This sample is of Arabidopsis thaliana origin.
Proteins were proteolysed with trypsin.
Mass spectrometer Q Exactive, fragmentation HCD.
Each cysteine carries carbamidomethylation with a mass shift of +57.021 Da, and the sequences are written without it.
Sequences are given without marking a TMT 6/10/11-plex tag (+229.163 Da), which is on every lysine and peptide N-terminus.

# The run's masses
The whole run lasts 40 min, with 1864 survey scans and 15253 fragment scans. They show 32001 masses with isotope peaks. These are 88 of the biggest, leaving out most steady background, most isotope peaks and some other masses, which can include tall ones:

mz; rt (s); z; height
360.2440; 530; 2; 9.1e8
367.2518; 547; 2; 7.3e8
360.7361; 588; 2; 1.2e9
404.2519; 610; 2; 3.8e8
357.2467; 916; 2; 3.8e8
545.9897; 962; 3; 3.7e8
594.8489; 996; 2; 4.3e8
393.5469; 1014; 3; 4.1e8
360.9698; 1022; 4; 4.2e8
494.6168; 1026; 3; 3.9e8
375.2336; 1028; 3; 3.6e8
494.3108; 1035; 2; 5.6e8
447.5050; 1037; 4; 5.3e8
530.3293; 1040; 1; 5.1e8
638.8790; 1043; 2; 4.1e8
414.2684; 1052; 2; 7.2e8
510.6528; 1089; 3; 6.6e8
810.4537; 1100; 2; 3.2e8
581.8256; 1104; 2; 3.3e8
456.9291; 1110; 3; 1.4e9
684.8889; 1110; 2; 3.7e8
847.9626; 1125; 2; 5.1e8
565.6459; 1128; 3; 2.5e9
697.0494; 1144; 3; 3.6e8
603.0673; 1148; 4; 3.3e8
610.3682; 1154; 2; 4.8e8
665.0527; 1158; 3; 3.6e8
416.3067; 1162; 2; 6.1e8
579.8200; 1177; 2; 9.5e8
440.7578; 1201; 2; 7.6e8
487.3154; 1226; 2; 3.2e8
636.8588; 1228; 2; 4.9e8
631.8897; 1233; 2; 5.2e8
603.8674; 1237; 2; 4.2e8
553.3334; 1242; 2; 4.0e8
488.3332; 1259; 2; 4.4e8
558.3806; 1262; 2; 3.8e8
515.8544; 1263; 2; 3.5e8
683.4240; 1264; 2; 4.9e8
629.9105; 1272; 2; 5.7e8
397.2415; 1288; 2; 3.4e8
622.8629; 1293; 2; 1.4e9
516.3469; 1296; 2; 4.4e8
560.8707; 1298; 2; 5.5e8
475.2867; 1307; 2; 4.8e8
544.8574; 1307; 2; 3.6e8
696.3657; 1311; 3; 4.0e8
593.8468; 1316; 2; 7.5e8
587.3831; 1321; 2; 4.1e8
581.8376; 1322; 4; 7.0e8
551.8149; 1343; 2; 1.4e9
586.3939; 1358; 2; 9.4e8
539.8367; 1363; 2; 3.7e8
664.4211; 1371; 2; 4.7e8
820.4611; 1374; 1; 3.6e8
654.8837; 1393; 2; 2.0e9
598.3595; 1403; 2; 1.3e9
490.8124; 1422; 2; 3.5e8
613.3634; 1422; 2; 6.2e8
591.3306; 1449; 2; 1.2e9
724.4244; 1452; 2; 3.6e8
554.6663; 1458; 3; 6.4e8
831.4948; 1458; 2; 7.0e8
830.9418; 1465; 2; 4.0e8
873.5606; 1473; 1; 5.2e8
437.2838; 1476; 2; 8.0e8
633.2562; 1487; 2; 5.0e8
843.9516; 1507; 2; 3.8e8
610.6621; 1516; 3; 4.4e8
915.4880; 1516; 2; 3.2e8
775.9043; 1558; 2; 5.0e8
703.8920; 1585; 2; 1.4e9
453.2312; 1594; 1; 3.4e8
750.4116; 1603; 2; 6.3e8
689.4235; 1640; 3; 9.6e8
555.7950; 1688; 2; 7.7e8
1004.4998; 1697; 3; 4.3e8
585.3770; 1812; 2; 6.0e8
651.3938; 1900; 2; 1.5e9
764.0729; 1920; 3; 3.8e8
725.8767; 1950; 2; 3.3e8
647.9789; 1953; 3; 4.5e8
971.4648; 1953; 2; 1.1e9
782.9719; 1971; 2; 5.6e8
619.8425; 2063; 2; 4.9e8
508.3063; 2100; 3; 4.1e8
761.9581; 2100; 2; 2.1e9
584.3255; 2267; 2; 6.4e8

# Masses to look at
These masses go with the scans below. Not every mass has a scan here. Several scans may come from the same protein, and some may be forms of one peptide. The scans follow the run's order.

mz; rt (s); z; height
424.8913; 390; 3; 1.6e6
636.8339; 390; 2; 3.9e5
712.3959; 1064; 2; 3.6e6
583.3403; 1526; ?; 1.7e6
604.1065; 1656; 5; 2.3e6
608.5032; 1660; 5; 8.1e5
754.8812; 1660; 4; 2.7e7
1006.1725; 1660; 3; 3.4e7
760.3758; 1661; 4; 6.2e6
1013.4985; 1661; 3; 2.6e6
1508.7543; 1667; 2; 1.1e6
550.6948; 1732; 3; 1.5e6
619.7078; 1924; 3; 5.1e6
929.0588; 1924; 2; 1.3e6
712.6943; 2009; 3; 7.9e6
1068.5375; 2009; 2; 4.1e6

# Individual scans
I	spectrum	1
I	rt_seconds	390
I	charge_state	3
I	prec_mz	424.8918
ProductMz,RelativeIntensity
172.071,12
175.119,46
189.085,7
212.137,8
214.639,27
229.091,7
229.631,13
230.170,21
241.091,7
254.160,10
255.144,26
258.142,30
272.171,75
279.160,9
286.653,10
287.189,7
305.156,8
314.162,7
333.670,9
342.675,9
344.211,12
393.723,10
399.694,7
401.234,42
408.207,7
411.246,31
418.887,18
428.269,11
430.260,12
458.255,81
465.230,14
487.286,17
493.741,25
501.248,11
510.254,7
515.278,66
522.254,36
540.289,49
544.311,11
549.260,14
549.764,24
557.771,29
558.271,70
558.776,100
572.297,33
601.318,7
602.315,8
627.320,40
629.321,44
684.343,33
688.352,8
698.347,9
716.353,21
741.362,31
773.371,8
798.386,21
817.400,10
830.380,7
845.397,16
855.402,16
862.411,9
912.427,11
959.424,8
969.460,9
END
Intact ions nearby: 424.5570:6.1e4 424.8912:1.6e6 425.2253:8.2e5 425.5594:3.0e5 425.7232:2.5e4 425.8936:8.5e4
Fragment ions: 172.071 (internal GGG) | 175.119 (y1) | 214.639 (y3^2) | 229.091 (internal GGGG) | 230.170 (whole tag) | 254.160 (y2-H2O) | 255.144 (y2-NH3) | 272.171 (y2) | 279.160 (y4^2) | 287.189 (b1) | 314.162 (y5-NH3^2) | 342.675 (y6-NH3^2) | 344.211 (b2) | 399.694 (y8-NH3^2) | 401.234 (b3) | 408.207 (y8^2) | 411.246 (y3-NH3) | 418.887 (parent-H2O^3) | 428.269 (y3) | 430.260 (a4) | 458.255 (b4) | 465.230 (y10^2) | 493.741 (y11^2) | 501.248 (b10^2) | 515.278 (b5) | 540.289 (y4-NH3) | 572.297 (b6) | 627.320 (y5-NH3) | 629.321 (b7) | 684.343 (y6-NH3) | 688.352 (a8) | 698.347 (b8-H2O) | 716.353 (b8) | 741.362 (y7-NH3) | 798.386 (y8-NH3) | 817.400 (a9) | 845.397 (b9) | 855.402 (y9-NH3) | 912.427 (y10-NH3) | 969.460 (y11-NH3)
Putative peptide: GGGGGGGSERPR
Match probability: 99%
Could also be: none close
Source protein: ATP-dependent Clp protease proteolytic subunit-related protein 1, chloroplastic (CLPR1, Q9XJ35)

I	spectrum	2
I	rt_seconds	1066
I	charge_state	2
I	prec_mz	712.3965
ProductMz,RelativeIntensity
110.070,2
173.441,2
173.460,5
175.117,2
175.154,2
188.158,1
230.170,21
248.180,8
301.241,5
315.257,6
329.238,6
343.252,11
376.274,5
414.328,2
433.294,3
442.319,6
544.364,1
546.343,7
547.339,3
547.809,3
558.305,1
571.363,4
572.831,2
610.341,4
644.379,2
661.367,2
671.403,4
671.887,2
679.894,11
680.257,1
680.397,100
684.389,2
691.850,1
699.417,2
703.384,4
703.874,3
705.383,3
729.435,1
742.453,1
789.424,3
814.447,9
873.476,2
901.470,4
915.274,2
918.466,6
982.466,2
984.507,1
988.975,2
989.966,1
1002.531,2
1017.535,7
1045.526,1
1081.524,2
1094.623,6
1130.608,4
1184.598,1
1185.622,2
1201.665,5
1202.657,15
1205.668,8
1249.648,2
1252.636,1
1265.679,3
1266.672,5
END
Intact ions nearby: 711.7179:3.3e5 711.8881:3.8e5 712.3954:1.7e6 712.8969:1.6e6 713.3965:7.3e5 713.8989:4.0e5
Fragment ions: 230.170 (whole tag) | 315.257 (a1) | 343.252 (b1) | 376.274 (y1) | 414.328 (a2) | 442.319 (b2) | 546.343 (y3-CH4SO) | 571.363 (b3) | 610.341 (y3) | 661.367 (y4-CH4SO) | 680.397 (parent-CH4SO^2) | 699.417 (b4) | 703.384 (parent-H2O^2) | 703.874 (parent-NH3^2) | 789.424 (y5-CH4SO) | 814.447 (b5) | 901.470 (b6) | 918.466 (y6-CH4SO) | 982.466 (y6) | 1017.535 (y7-CH4SO) | 1081.524 (y7)
Putative peptide: LVEQDSM[+15.9949]K
Match probability: 99%
Could also be: none close
Source protein: Septum site-determining protein minD homolog, chloroplastic (MIND1, Q9MBA2)

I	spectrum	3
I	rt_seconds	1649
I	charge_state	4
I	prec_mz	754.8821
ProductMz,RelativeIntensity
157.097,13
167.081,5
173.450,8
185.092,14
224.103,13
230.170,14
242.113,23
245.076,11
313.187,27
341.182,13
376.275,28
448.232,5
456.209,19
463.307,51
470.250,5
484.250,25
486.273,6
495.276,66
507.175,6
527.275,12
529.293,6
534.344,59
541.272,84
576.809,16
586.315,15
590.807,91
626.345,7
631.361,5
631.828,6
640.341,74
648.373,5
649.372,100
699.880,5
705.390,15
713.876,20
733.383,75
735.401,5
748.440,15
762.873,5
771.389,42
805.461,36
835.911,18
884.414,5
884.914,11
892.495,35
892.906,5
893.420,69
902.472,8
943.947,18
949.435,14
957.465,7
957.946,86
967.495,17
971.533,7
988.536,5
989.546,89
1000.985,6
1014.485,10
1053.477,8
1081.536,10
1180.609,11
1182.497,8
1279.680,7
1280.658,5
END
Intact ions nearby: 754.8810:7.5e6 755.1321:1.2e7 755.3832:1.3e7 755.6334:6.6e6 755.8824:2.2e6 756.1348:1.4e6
Fragment ions: 157.097 (internal GV) | 167.081 (internal PS-H2O) | 185.092 (internal PS) | 224.103 (internal PSG-H2O) | 230.170 (whole tag) | 242.113 (internal PSG) | 245.076 (internal DE) | 313.187 (internal NVV) | 341.182 (internal PSGV) | 376.275 (y1) | 448.232 (internal PHNV) | 456.209 (internal PSGVD) | 463.307 (y2) | 484.250 (b7^2) | 486.273 (y8-H2O^2) | 495.276 (y8^2) | 507.175 (internal FDED) | 529.293 (b3) | 534.344 (y3) | 541.272 (b8^2) | 586.315 (b4) | 590.807 (b9^2) | 631.361 (y4-H2O) | 631.828 (b10-NH3^2) | 640.341 (b10^2) | 649.372 (y4) | 705.390 (a5) | 713.876 (b11^2) | 733.383 (b5) | 748.440 (y5) | 762.873 (b12-NH3^2) | 771.389 (b12^2) | 805.461 (y6) | 835.911 (b13^2) | 884.414 (b14-H2O^2) | 884.914 (b14-NH3^2) | 892.495 (y7) | 893.420 (b14^2) | 949.435 (b15-NH3^2) | 957.946 (b15^2) | 967.495 (b7) | 971.533 (y8-H2O) | 989.546 (y8) | 1014.485 (b16^2) | 1081.536 (b8) | 1180.609 (b9) | 1279.680 (b10)
Putative peptide: NNAGFPHNVVFDEDEIPSGVDASK
Match probability: 99%
Could also be: none close
Source protein: Plastocyanin minor isoform, chloroplastic (PETE, P11490)

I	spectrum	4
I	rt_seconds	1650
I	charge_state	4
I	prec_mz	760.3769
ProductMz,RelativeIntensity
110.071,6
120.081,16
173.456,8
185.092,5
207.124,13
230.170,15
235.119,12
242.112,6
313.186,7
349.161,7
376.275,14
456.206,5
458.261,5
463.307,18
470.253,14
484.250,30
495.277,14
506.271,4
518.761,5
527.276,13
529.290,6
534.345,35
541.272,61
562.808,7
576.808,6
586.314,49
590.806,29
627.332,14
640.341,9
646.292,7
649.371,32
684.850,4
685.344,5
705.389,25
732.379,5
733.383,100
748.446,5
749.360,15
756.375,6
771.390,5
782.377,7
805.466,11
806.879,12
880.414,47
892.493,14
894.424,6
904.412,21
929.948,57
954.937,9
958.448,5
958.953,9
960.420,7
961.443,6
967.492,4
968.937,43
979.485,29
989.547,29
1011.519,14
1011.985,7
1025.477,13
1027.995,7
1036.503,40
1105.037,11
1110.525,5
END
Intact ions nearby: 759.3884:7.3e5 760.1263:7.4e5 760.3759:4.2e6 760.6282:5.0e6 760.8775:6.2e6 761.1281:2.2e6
Relative to scan 3, this peptide measures about 21.98 Da heavier. The peaks in common include that scan's y2, y3, y4, y5, y6, y7, y8 and y8^2. Moved by the same mass, divided by the ion's charge: that scan's b14^2 to 904.412, b15^2 to 968.937, b16^2 to 1025.477.
Fragment ions: 110.071 (immonium H) | 120.081 (immonium F) | 185.092 (internal PS) | 207.124 (internal PH-CO) | 230.170 (whole tag) | 235.119 (internal PH) | 242.112 (internal PSG) | 313.186 (internal NVV) | 349.161 (internal PHN) | 376.275 (y1) | 456.206 (internal PSGVD) | 463.307 (y2) | 484.250 (b7^2) | 495.277 (y8^2) | 529.290 (b3) | 534.345 (y3) | 541.272 (b8^2) | 586.314 (b4) | 590.806 (b9^2) | 640.341 (b10^2) | 649.371 (y4) | 705.389 (a5) | 733.383 (b5) | 748.446 (y5) | 749.360 (y12^2) | 771.390 (b12^2) | 805.466 (y6) | 806.879 (y13^2) | 880.414 (y14^2) | 892.493 (y7) | 904.412 (b14^2) | 929.948 (y15^2) | 960.420 (b15-NH3^2) | 967.492 (b7) | 968.937 (b15^2) | 979.485 (y16^2) | 989.547 (y8) | 1025.477 (b16^2) | 1027.995 (y17-NH3^2) | 1036.503 (y17^2) | 1105.037 (y18^2)
Putative peptide: NNAGFPHNVVFDEDEIPSGVDASK and a sodium ion in place of a proton (+21.982 Da), position not fixed by the fragments
Match probability: 90%
Could also be: none close
Source protein: Plastocyanin minor isoform, chloroplastic (PETE, P11490)

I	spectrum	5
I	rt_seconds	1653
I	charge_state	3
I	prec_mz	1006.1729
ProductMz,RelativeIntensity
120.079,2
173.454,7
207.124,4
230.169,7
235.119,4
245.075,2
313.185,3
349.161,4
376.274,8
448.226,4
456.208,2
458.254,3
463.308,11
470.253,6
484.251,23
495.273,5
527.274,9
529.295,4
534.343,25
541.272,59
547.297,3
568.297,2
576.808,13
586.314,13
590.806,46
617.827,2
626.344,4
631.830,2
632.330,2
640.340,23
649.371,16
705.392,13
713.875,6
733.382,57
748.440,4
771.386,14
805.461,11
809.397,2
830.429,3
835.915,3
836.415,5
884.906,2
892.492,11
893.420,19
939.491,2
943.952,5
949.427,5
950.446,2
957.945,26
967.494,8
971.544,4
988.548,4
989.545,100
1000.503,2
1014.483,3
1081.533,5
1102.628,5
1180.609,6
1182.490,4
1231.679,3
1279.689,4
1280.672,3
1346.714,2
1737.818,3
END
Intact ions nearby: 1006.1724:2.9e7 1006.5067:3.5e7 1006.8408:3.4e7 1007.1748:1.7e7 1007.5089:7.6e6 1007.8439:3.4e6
The same neutral mass as scan 3, at another charge and at about the same time. Shared peaks include scan 3's y2, y3, y4, y5, y6, y7, y8 and y8^2.
Fragment ions: 120.079 (immonium F) | 207.124 (internal PH-CO) | 230.169 (whole tag) | 235.119 (internal PH) | 245.075 (internal DE) | 313.185 (internal NVV) | 349.161 (internal PHN) | 376.274 (y1) | 448.226 (internal PHNV) | 456.208 (internal PSGVD) | 458.254 (b2) | 463.308 (y2) | 484.251 (b7^2) | 495.273 (y8^2) | 529.295 (b3) | 534.343 (y3) | 541.272 (b8^2) | 547.297 (internal PHNVV) | 568.297 (b4-H2O) | 586.314 (b4) | 590.806 (b9^2) | 631.830 (b10-NH3^2) | 632.330 (b10-NH3^2 iso1) | 640.340 (b10^2) | 649.371 (y4) | 705.392 (a5) | 713.875 (b11^2) | 733.382 (b5) | 748.440 (y5) | 771.386 (b12^2) | 805.461 (y6) | 830.429 (b6) | 835.915 (b13^2) | 836.415 (b13^2 iso1) | 884.906 (b14-NH3^2) | 892.492 (y7) | 893.420 (b14^2) | 949.427 (b15-NH3^2) | 957.945 (b15^2) | 967.494 (b7) | 971.544 (y8-H2O) | 989.545 (y8) | 1000.503 (parent-NH3^3) | 1014.483 (b16^2) | 1081.533 (b8) | 1102.628 (y9) | 1180.609 (b9) | 1231.679 (y10) | 1737.818 (y14)
Putative peptide: NNAGFPHNVVFDEDEIPSGVDASK
Match probability: 99%
Could also be: none close
Source protein: Plastocyanin minor isoform, chloroplastic (PETE, P11490)

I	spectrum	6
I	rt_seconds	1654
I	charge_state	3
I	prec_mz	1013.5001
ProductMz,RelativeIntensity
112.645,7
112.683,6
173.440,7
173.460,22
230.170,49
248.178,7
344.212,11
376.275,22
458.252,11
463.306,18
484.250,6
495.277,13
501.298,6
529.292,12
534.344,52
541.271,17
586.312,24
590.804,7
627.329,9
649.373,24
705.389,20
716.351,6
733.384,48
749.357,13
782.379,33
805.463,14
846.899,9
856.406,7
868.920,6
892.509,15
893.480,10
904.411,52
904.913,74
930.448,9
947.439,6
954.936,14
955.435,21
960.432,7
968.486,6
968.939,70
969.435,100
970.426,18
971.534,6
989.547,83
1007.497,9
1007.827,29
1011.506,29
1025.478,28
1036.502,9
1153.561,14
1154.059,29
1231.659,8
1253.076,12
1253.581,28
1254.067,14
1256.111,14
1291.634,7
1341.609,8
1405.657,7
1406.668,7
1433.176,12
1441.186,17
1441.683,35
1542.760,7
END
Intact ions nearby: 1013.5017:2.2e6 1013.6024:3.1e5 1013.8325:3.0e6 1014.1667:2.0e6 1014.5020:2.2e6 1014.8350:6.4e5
Same neutral mass as scan 4, at another charge and at about the same time. The peaks in common include scan 4's y2, y3, y4, y6, y8, y8^2, y12^2 and y17^2.
Fragment ions: 230.170 (whole tag) | 344.212 (b1) | 376.275 (y1) | 458.252 (b2) | 463.306 (y2) | 484.250 (b7^2) | 495.277 (y8^2) | 501.298 (a3) | 529.292 (b3) | 534.344 (y3) | 541.271 (b8^2) | 586.312 (b4) | 590.804 (b9^2) | 649.373 (y4) | 705.389 (a5) | 716.351 (b5-NH3) | 733.384 (b5) | 749.357 (y12^2) | 805.463 (y6) | 846.899 (b13^2) | 904.411 (b14^2) | 904.913 (b14^2 iso1) | 960.432 (b15-NH3^2) | 968.939 (b15^2) | 969.435 (b15^2 iso1) | 971.534 (y8-H2O) | 989.547 (y8) | 1007.497 (parent-H2O^3) | 1007.827 (parent-NH3^3) | 1025.478 (b16^2) | 1036.502 (y17^2) | 1153.561 (y19^2) | 1154.059 (y19^2 iso1) | 1231.659 (y10) | 1253.076 (b21^2) | 1253.581 (b21^2 iso1)
Putative peptide: NNAGFPHNVVFDEDEIPSGVDASK + a sodium ion in place of a proton (+21.982 Da) (site open)
Match probability: 90%
Could also be: none close
Source protein: Plastocyanin minor isoform, chloroplastic (PETE, P11490)

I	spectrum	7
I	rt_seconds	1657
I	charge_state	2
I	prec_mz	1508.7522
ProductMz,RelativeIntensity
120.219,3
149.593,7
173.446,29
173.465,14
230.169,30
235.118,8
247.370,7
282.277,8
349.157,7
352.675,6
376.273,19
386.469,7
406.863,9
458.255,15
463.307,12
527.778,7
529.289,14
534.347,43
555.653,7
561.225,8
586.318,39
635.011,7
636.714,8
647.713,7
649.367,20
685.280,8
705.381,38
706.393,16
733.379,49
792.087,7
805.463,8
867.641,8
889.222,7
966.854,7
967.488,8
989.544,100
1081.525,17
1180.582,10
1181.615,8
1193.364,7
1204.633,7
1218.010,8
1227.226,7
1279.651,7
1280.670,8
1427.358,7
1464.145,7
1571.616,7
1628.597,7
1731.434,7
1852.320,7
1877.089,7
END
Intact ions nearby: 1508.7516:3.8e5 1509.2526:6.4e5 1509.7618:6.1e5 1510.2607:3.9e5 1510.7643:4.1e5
Same neutral mass as scan 5, in a different charge state and at about the same time. Shared peaks include scan 5's b8, b9, y1, y2, y3, y4, y6 and y8.
Fragment ions: 230.169 (whole tag) | 235.118 (internal PH) | 349.157 (internal PHN) | 376.273 (y1) | 458.255 (b2) | 463.307 (y2) | 529.289 (b3) | 534.347 (y3) | 586.318 (b4) | 649.367 (y4) | 705.381 (a5) | 733.379 (b5) | 805.463 (y6) | 967.488 (b7) | 989.544 (y8) | 1081.525 (b8) | 1180.582 (b9) | 1279.651 (b10)
Putative peptide: NNAGFPHNVVFDEDEIPSGVDASK
Match probability: 99%
Could also be: none close
Source protein: Plastocyanin minor isoform, chloroplastic (PETE, P11490)

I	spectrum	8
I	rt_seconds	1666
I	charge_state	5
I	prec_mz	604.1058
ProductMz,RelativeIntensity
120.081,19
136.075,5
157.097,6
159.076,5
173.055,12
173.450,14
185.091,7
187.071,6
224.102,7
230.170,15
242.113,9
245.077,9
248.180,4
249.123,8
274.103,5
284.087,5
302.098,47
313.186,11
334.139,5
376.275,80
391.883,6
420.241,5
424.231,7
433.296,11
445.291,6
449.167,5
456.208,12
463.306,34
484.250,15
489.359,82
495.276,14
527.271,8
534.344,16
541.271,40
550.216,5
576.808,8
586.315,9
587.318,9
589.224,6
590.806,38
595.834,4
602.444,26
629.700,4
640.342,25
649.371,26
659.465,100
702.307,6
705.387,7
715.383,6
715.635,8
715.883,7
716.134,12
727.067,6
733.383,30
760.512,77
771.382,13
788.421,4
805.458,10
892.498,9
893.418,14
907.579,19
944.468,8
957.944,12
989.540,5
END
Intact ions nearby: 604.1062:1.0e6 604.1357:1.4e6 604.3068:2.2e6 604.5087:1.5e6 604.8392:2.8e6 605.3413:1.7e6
The same neutral mass as scan 7, at another charge and at about the same time. The peaks in common include that scan's b4, b5, y1, y2, y3, y4, y6 and y8.
Fragment ions: 120.081 (immonium F) | 157.097 (internal GV) | 159.076 (internal AS) | 185.091 (internal PS) | 187.071 (internal DA) | 224.102 (internal PSG-H2O) | 230.170 (whole tag) | 242.113 (internal PSG) | 245.077 (internal DE) | 274.103 (internal DAS) | 313.186 (internal NVV) | 376.275 (y1) | 456.208 (internal PSGVD) | 463.306 (y2) | 484.250 (b7^2) | 495.276 (y8^2) | 534.344 (y3) | 541.271 (b8^2) | 586.315 (b4) | 590.806 (b9^2) | 640.342 (b10^2) | 649.371 (y4) | 705.387 (a5) | 733.383 (b5) | 771.382 (b12^2) | 805.458 (y6) | 892.498 (y7) | 893.418 (b14^2) | 957.944 (b15^2) | 989.540 (y8)
Putative peptide: NNAGFPHNVVFDEDEIPSGVDASK
Match probability: 99%
Could also be: none close
Source protein: Plastocyanin minor isoform, chloroplastic (PETE, P11490)

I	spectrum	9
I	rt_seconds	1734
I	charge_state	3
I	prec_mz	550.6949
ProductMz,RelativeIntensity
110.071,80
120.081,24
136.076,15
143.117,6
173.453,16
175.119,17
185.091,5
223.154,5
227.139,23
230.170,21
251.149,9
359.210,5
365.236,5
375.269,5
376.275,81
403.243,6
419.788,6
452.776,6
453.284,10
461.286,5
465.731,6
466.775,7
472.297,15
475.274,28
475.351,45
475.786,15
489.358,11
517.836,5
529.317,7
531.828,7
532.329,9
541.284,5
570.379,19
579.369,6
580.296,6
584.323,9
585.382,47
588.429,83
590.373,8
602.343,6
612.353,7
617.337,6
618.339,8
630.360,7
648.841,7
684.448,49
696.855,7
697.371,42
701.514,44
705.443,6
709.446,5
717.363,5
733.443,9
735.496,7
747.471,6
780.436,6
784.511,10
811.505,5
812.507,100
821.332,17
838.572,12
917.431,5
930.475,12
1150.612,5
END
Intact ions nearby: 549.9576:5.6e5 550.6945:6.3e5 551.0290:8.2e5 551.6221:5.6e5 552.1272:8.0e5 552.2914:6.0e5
Fragment ions: 110.071 (immonium H) | 223.154 (internal HL-CO) | 230.170 (whole tag) | 251.149 (internal HL) | 359.210 (b1) | 376.275 (y1) | 419.788 (y5^2) | 466.775 (b6-NH3^2) | 472.297 (b2) | 531.828 (b7^2) | 532.329 (b7^2 iso1) | 579.369 (b8-H2O^2) | 585.382 (b3) | 588.429 (y3) | 684.448 (b4) | 701.514 (y4) | 784.511 (a5) | 812.507 (b5) | 838.572 (y5)
Putative peptide: EILVQHLLVK
Match probability: 99%
Could also be: none close
Source protein: Rhodanese-like/PpiC domain-containing protein 12, chloroplastic (At5g19370, Q93WI0)

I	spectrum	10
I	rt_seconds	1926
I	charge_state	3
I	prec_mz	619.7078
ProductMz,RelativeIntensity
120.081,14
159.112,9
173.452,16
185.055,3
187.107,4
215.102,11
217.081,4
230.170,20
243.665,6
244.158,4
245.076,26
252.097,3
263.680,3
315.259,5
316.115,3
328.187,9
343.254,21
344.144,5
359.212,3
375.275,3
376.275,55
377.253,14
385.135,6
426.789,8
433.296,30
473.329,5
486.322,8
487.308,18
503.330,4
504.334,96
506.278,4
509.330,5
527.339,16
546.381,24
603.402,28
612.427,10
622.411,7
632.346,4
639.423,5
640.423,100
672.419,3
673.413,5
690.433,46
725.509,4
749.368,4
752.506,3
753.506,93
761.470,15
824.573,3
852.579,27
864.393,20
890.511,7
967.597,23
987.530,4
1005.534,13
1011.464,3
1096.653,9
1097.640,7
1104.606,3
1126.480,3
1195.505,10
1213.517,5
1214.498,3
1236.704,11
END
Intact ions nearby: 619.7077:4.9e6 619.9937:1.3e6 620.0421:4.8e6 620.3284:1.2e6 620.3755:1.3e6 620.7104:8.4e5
Fragment ions: 159.112 (internal SV-CO) | 187.107 (internal SV) | 215.102 (internal VD) | 217.081 (internal DE-CO) | 230.170 (whole tag) | 244.158 (y2-NH3^2) | 245.076 (internal DE) | 315.259 (a1) | 316.115 (internal DEA) | 328.187 (internal LVD) | 343.254 (b1) | 344.144 (internal VDE) | 376.275 (y1) | 486.322 (y2-H2O) | 487.308 (y2-NH3) | 504.334 (y2) | 509.330 (b3-H2O) | 527.339 (b3) | 603.402 (y3) | 612.427 (a4) | 622.411 (b4-H2O) | 640.423 (b4) | 672.419 (y4-H2O) | 673.413 (y4-NH3) | 690.433 (y4) | 725.509 (a5) | 753.506 (b5) | 761.470 (y5) | 852.579 (b6) | 890.511 (y6) | 967.597 (b7) | 987.530 (y7-H2O) | 1005.534 (y7) | 1096.653 (b8) | 1104.606 (y8) | 1236.704 (b10-H2O)
Putative peptide: LPSILVDEASVQK
Match probability: 99%
Could also be: none close
Source protein: Proteasome subunit alpha type-2-A (PAB1, O23708) (or a close relative)

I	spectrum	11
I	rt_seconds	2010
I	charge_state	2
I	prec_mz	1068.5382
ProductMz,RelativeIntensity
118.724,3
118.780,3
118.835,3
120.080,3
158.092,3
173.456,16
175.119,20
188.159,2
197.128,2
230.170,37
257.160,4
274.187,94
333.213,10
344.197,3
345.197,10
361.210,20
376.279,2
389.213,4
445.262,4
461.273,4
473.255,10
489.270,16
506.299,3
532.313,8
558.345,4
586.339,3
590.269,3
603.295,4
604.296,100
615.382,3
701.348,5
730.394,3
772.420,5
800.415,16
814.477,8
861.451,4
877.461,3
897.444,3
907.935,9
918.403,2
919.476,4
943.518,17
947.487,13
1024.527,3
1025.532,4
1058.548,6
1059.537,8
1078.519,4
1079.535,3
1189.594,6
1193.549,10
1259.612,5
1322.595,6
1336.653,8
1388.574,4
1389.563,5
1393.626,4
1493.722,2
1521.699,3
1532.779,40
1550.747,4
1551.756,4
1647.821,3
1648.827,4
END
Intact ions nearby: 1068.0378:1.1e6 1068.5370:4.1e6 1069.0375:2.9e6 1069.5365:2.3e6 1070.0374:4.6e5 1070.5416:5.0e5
Fragment ions: 120.080 (immonium F) | 158.092 (y1-NH3) | 175.119 (y1) | 197.128 (internal PV) | 230.170 (whole tag) | 257.160 (y2-NH3) | 274.187 (y2) | 333.213 (a1) | 344.197 (internal PVF) | 361.210 (b1) | 389.213 (y3) | 461.273 (a2) | 489.270 (b2) | 604.296 (b3) | 615.382 (y5) | 701.348 (b4) | 772.420 (a5) | 800.415 (b5) | 814.477 (y7) | 943.518 (y8) | 947.487 (b6) | 1058.548 (y9) | 1059.537 (parent-H2O^2) | 1078.519 (b7) | 1189.594 (y10) | 1193.549 (b8) | 1322.595 (b9) | 1336.653 (y11) | 1393.626 (b10) | 1521.699 (b11) | 1532.779 (y13) | 1647.821 (y14) | 1648.827 (y14 iso1)
Putative peptide: MQDPVFMDEAQLIDVR
Match probability: 99%
Could also be: none close
Source protein: Rhodanese-like/PpiC domain-containing protein 12, chloroplastic (At5g19370, Q93WI0)

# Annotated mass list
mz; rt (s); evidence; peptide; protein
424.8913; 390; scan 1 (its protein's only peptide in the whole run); GGGGGGGSERPR; CLPR1 (rests on one peptide)
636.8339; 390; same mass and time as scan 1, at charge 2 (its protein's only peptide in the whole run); GGGGGGGSERPR; CLPR1 (rests on one peptide)
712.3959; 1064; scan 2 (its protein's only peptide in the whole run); LVEQDSM[+15.9949]K; MIND1 (rests on one peptide)
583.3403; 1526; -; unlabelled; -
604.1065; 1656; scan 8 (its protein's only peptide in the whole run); NNAGFPHNVVFDEDEIPSGVDASK; PETE (rests on one peptide)
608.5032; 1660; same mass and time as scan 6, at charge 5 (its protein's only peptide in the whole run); NNAGFPHNVVFDEDEIPSGVDASK, carrying a sodium ion in place of a proton (+21.982 Da) at an undetermined site; PETE (rests on one peptide)
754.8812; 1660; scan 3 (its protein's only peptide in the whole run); NNAGFPHNVVFDEDEIPSGVDASK; PETE (rests on one peptide)
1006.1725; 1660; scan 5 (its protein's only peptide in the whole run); NNAGFPHNVVFDEDEIPSGVDASK; PETE (rests on one peptide)
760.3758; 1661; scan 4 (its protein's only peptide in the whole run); NNAGFPHNVVFDEDEIPSGVDASK + a sodium ion in place of a proton (+21.982 Da) (site open); PETE (rests on one peptide)
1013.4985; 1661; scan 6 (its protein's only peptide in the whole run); NNAGFPHNVVFDEDEIPSGVDASK + a sodium ion in place of a proton (+21.982 Da) (site open); PETE (rests on one peptide)
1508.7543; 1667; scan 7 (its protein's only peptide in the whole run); NNAGFPHNVVFDEDEIPSGVDASK; PETE (rests on one peptide)
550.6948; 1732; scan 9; EILVQHLLVK; At5g19370
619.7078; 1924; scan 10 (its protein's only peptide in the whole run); LPSILVDEASVQK; PAB1 (or a close relative) (rests on one peptide)
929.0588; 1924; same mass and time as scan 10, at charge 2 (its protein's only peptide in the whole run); LPSILVDEASVQK; PAB1 (or a close relative) (rests on one peptide)
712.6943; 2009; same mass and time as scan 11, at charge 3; MQDPVFMDEAQLIDVR; At5g19370
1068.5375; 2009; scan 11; MQDPVFMDEAQLIDVR; At5g19370

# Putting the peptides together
- Scans 9 and 11: 2 peptides of Rhodanese-like/PpiC domain-containing protein 12, chloroplastic (At5g19370, Q93WI0). These scans cover residues 95-104 and 200-215 of its 299 residues.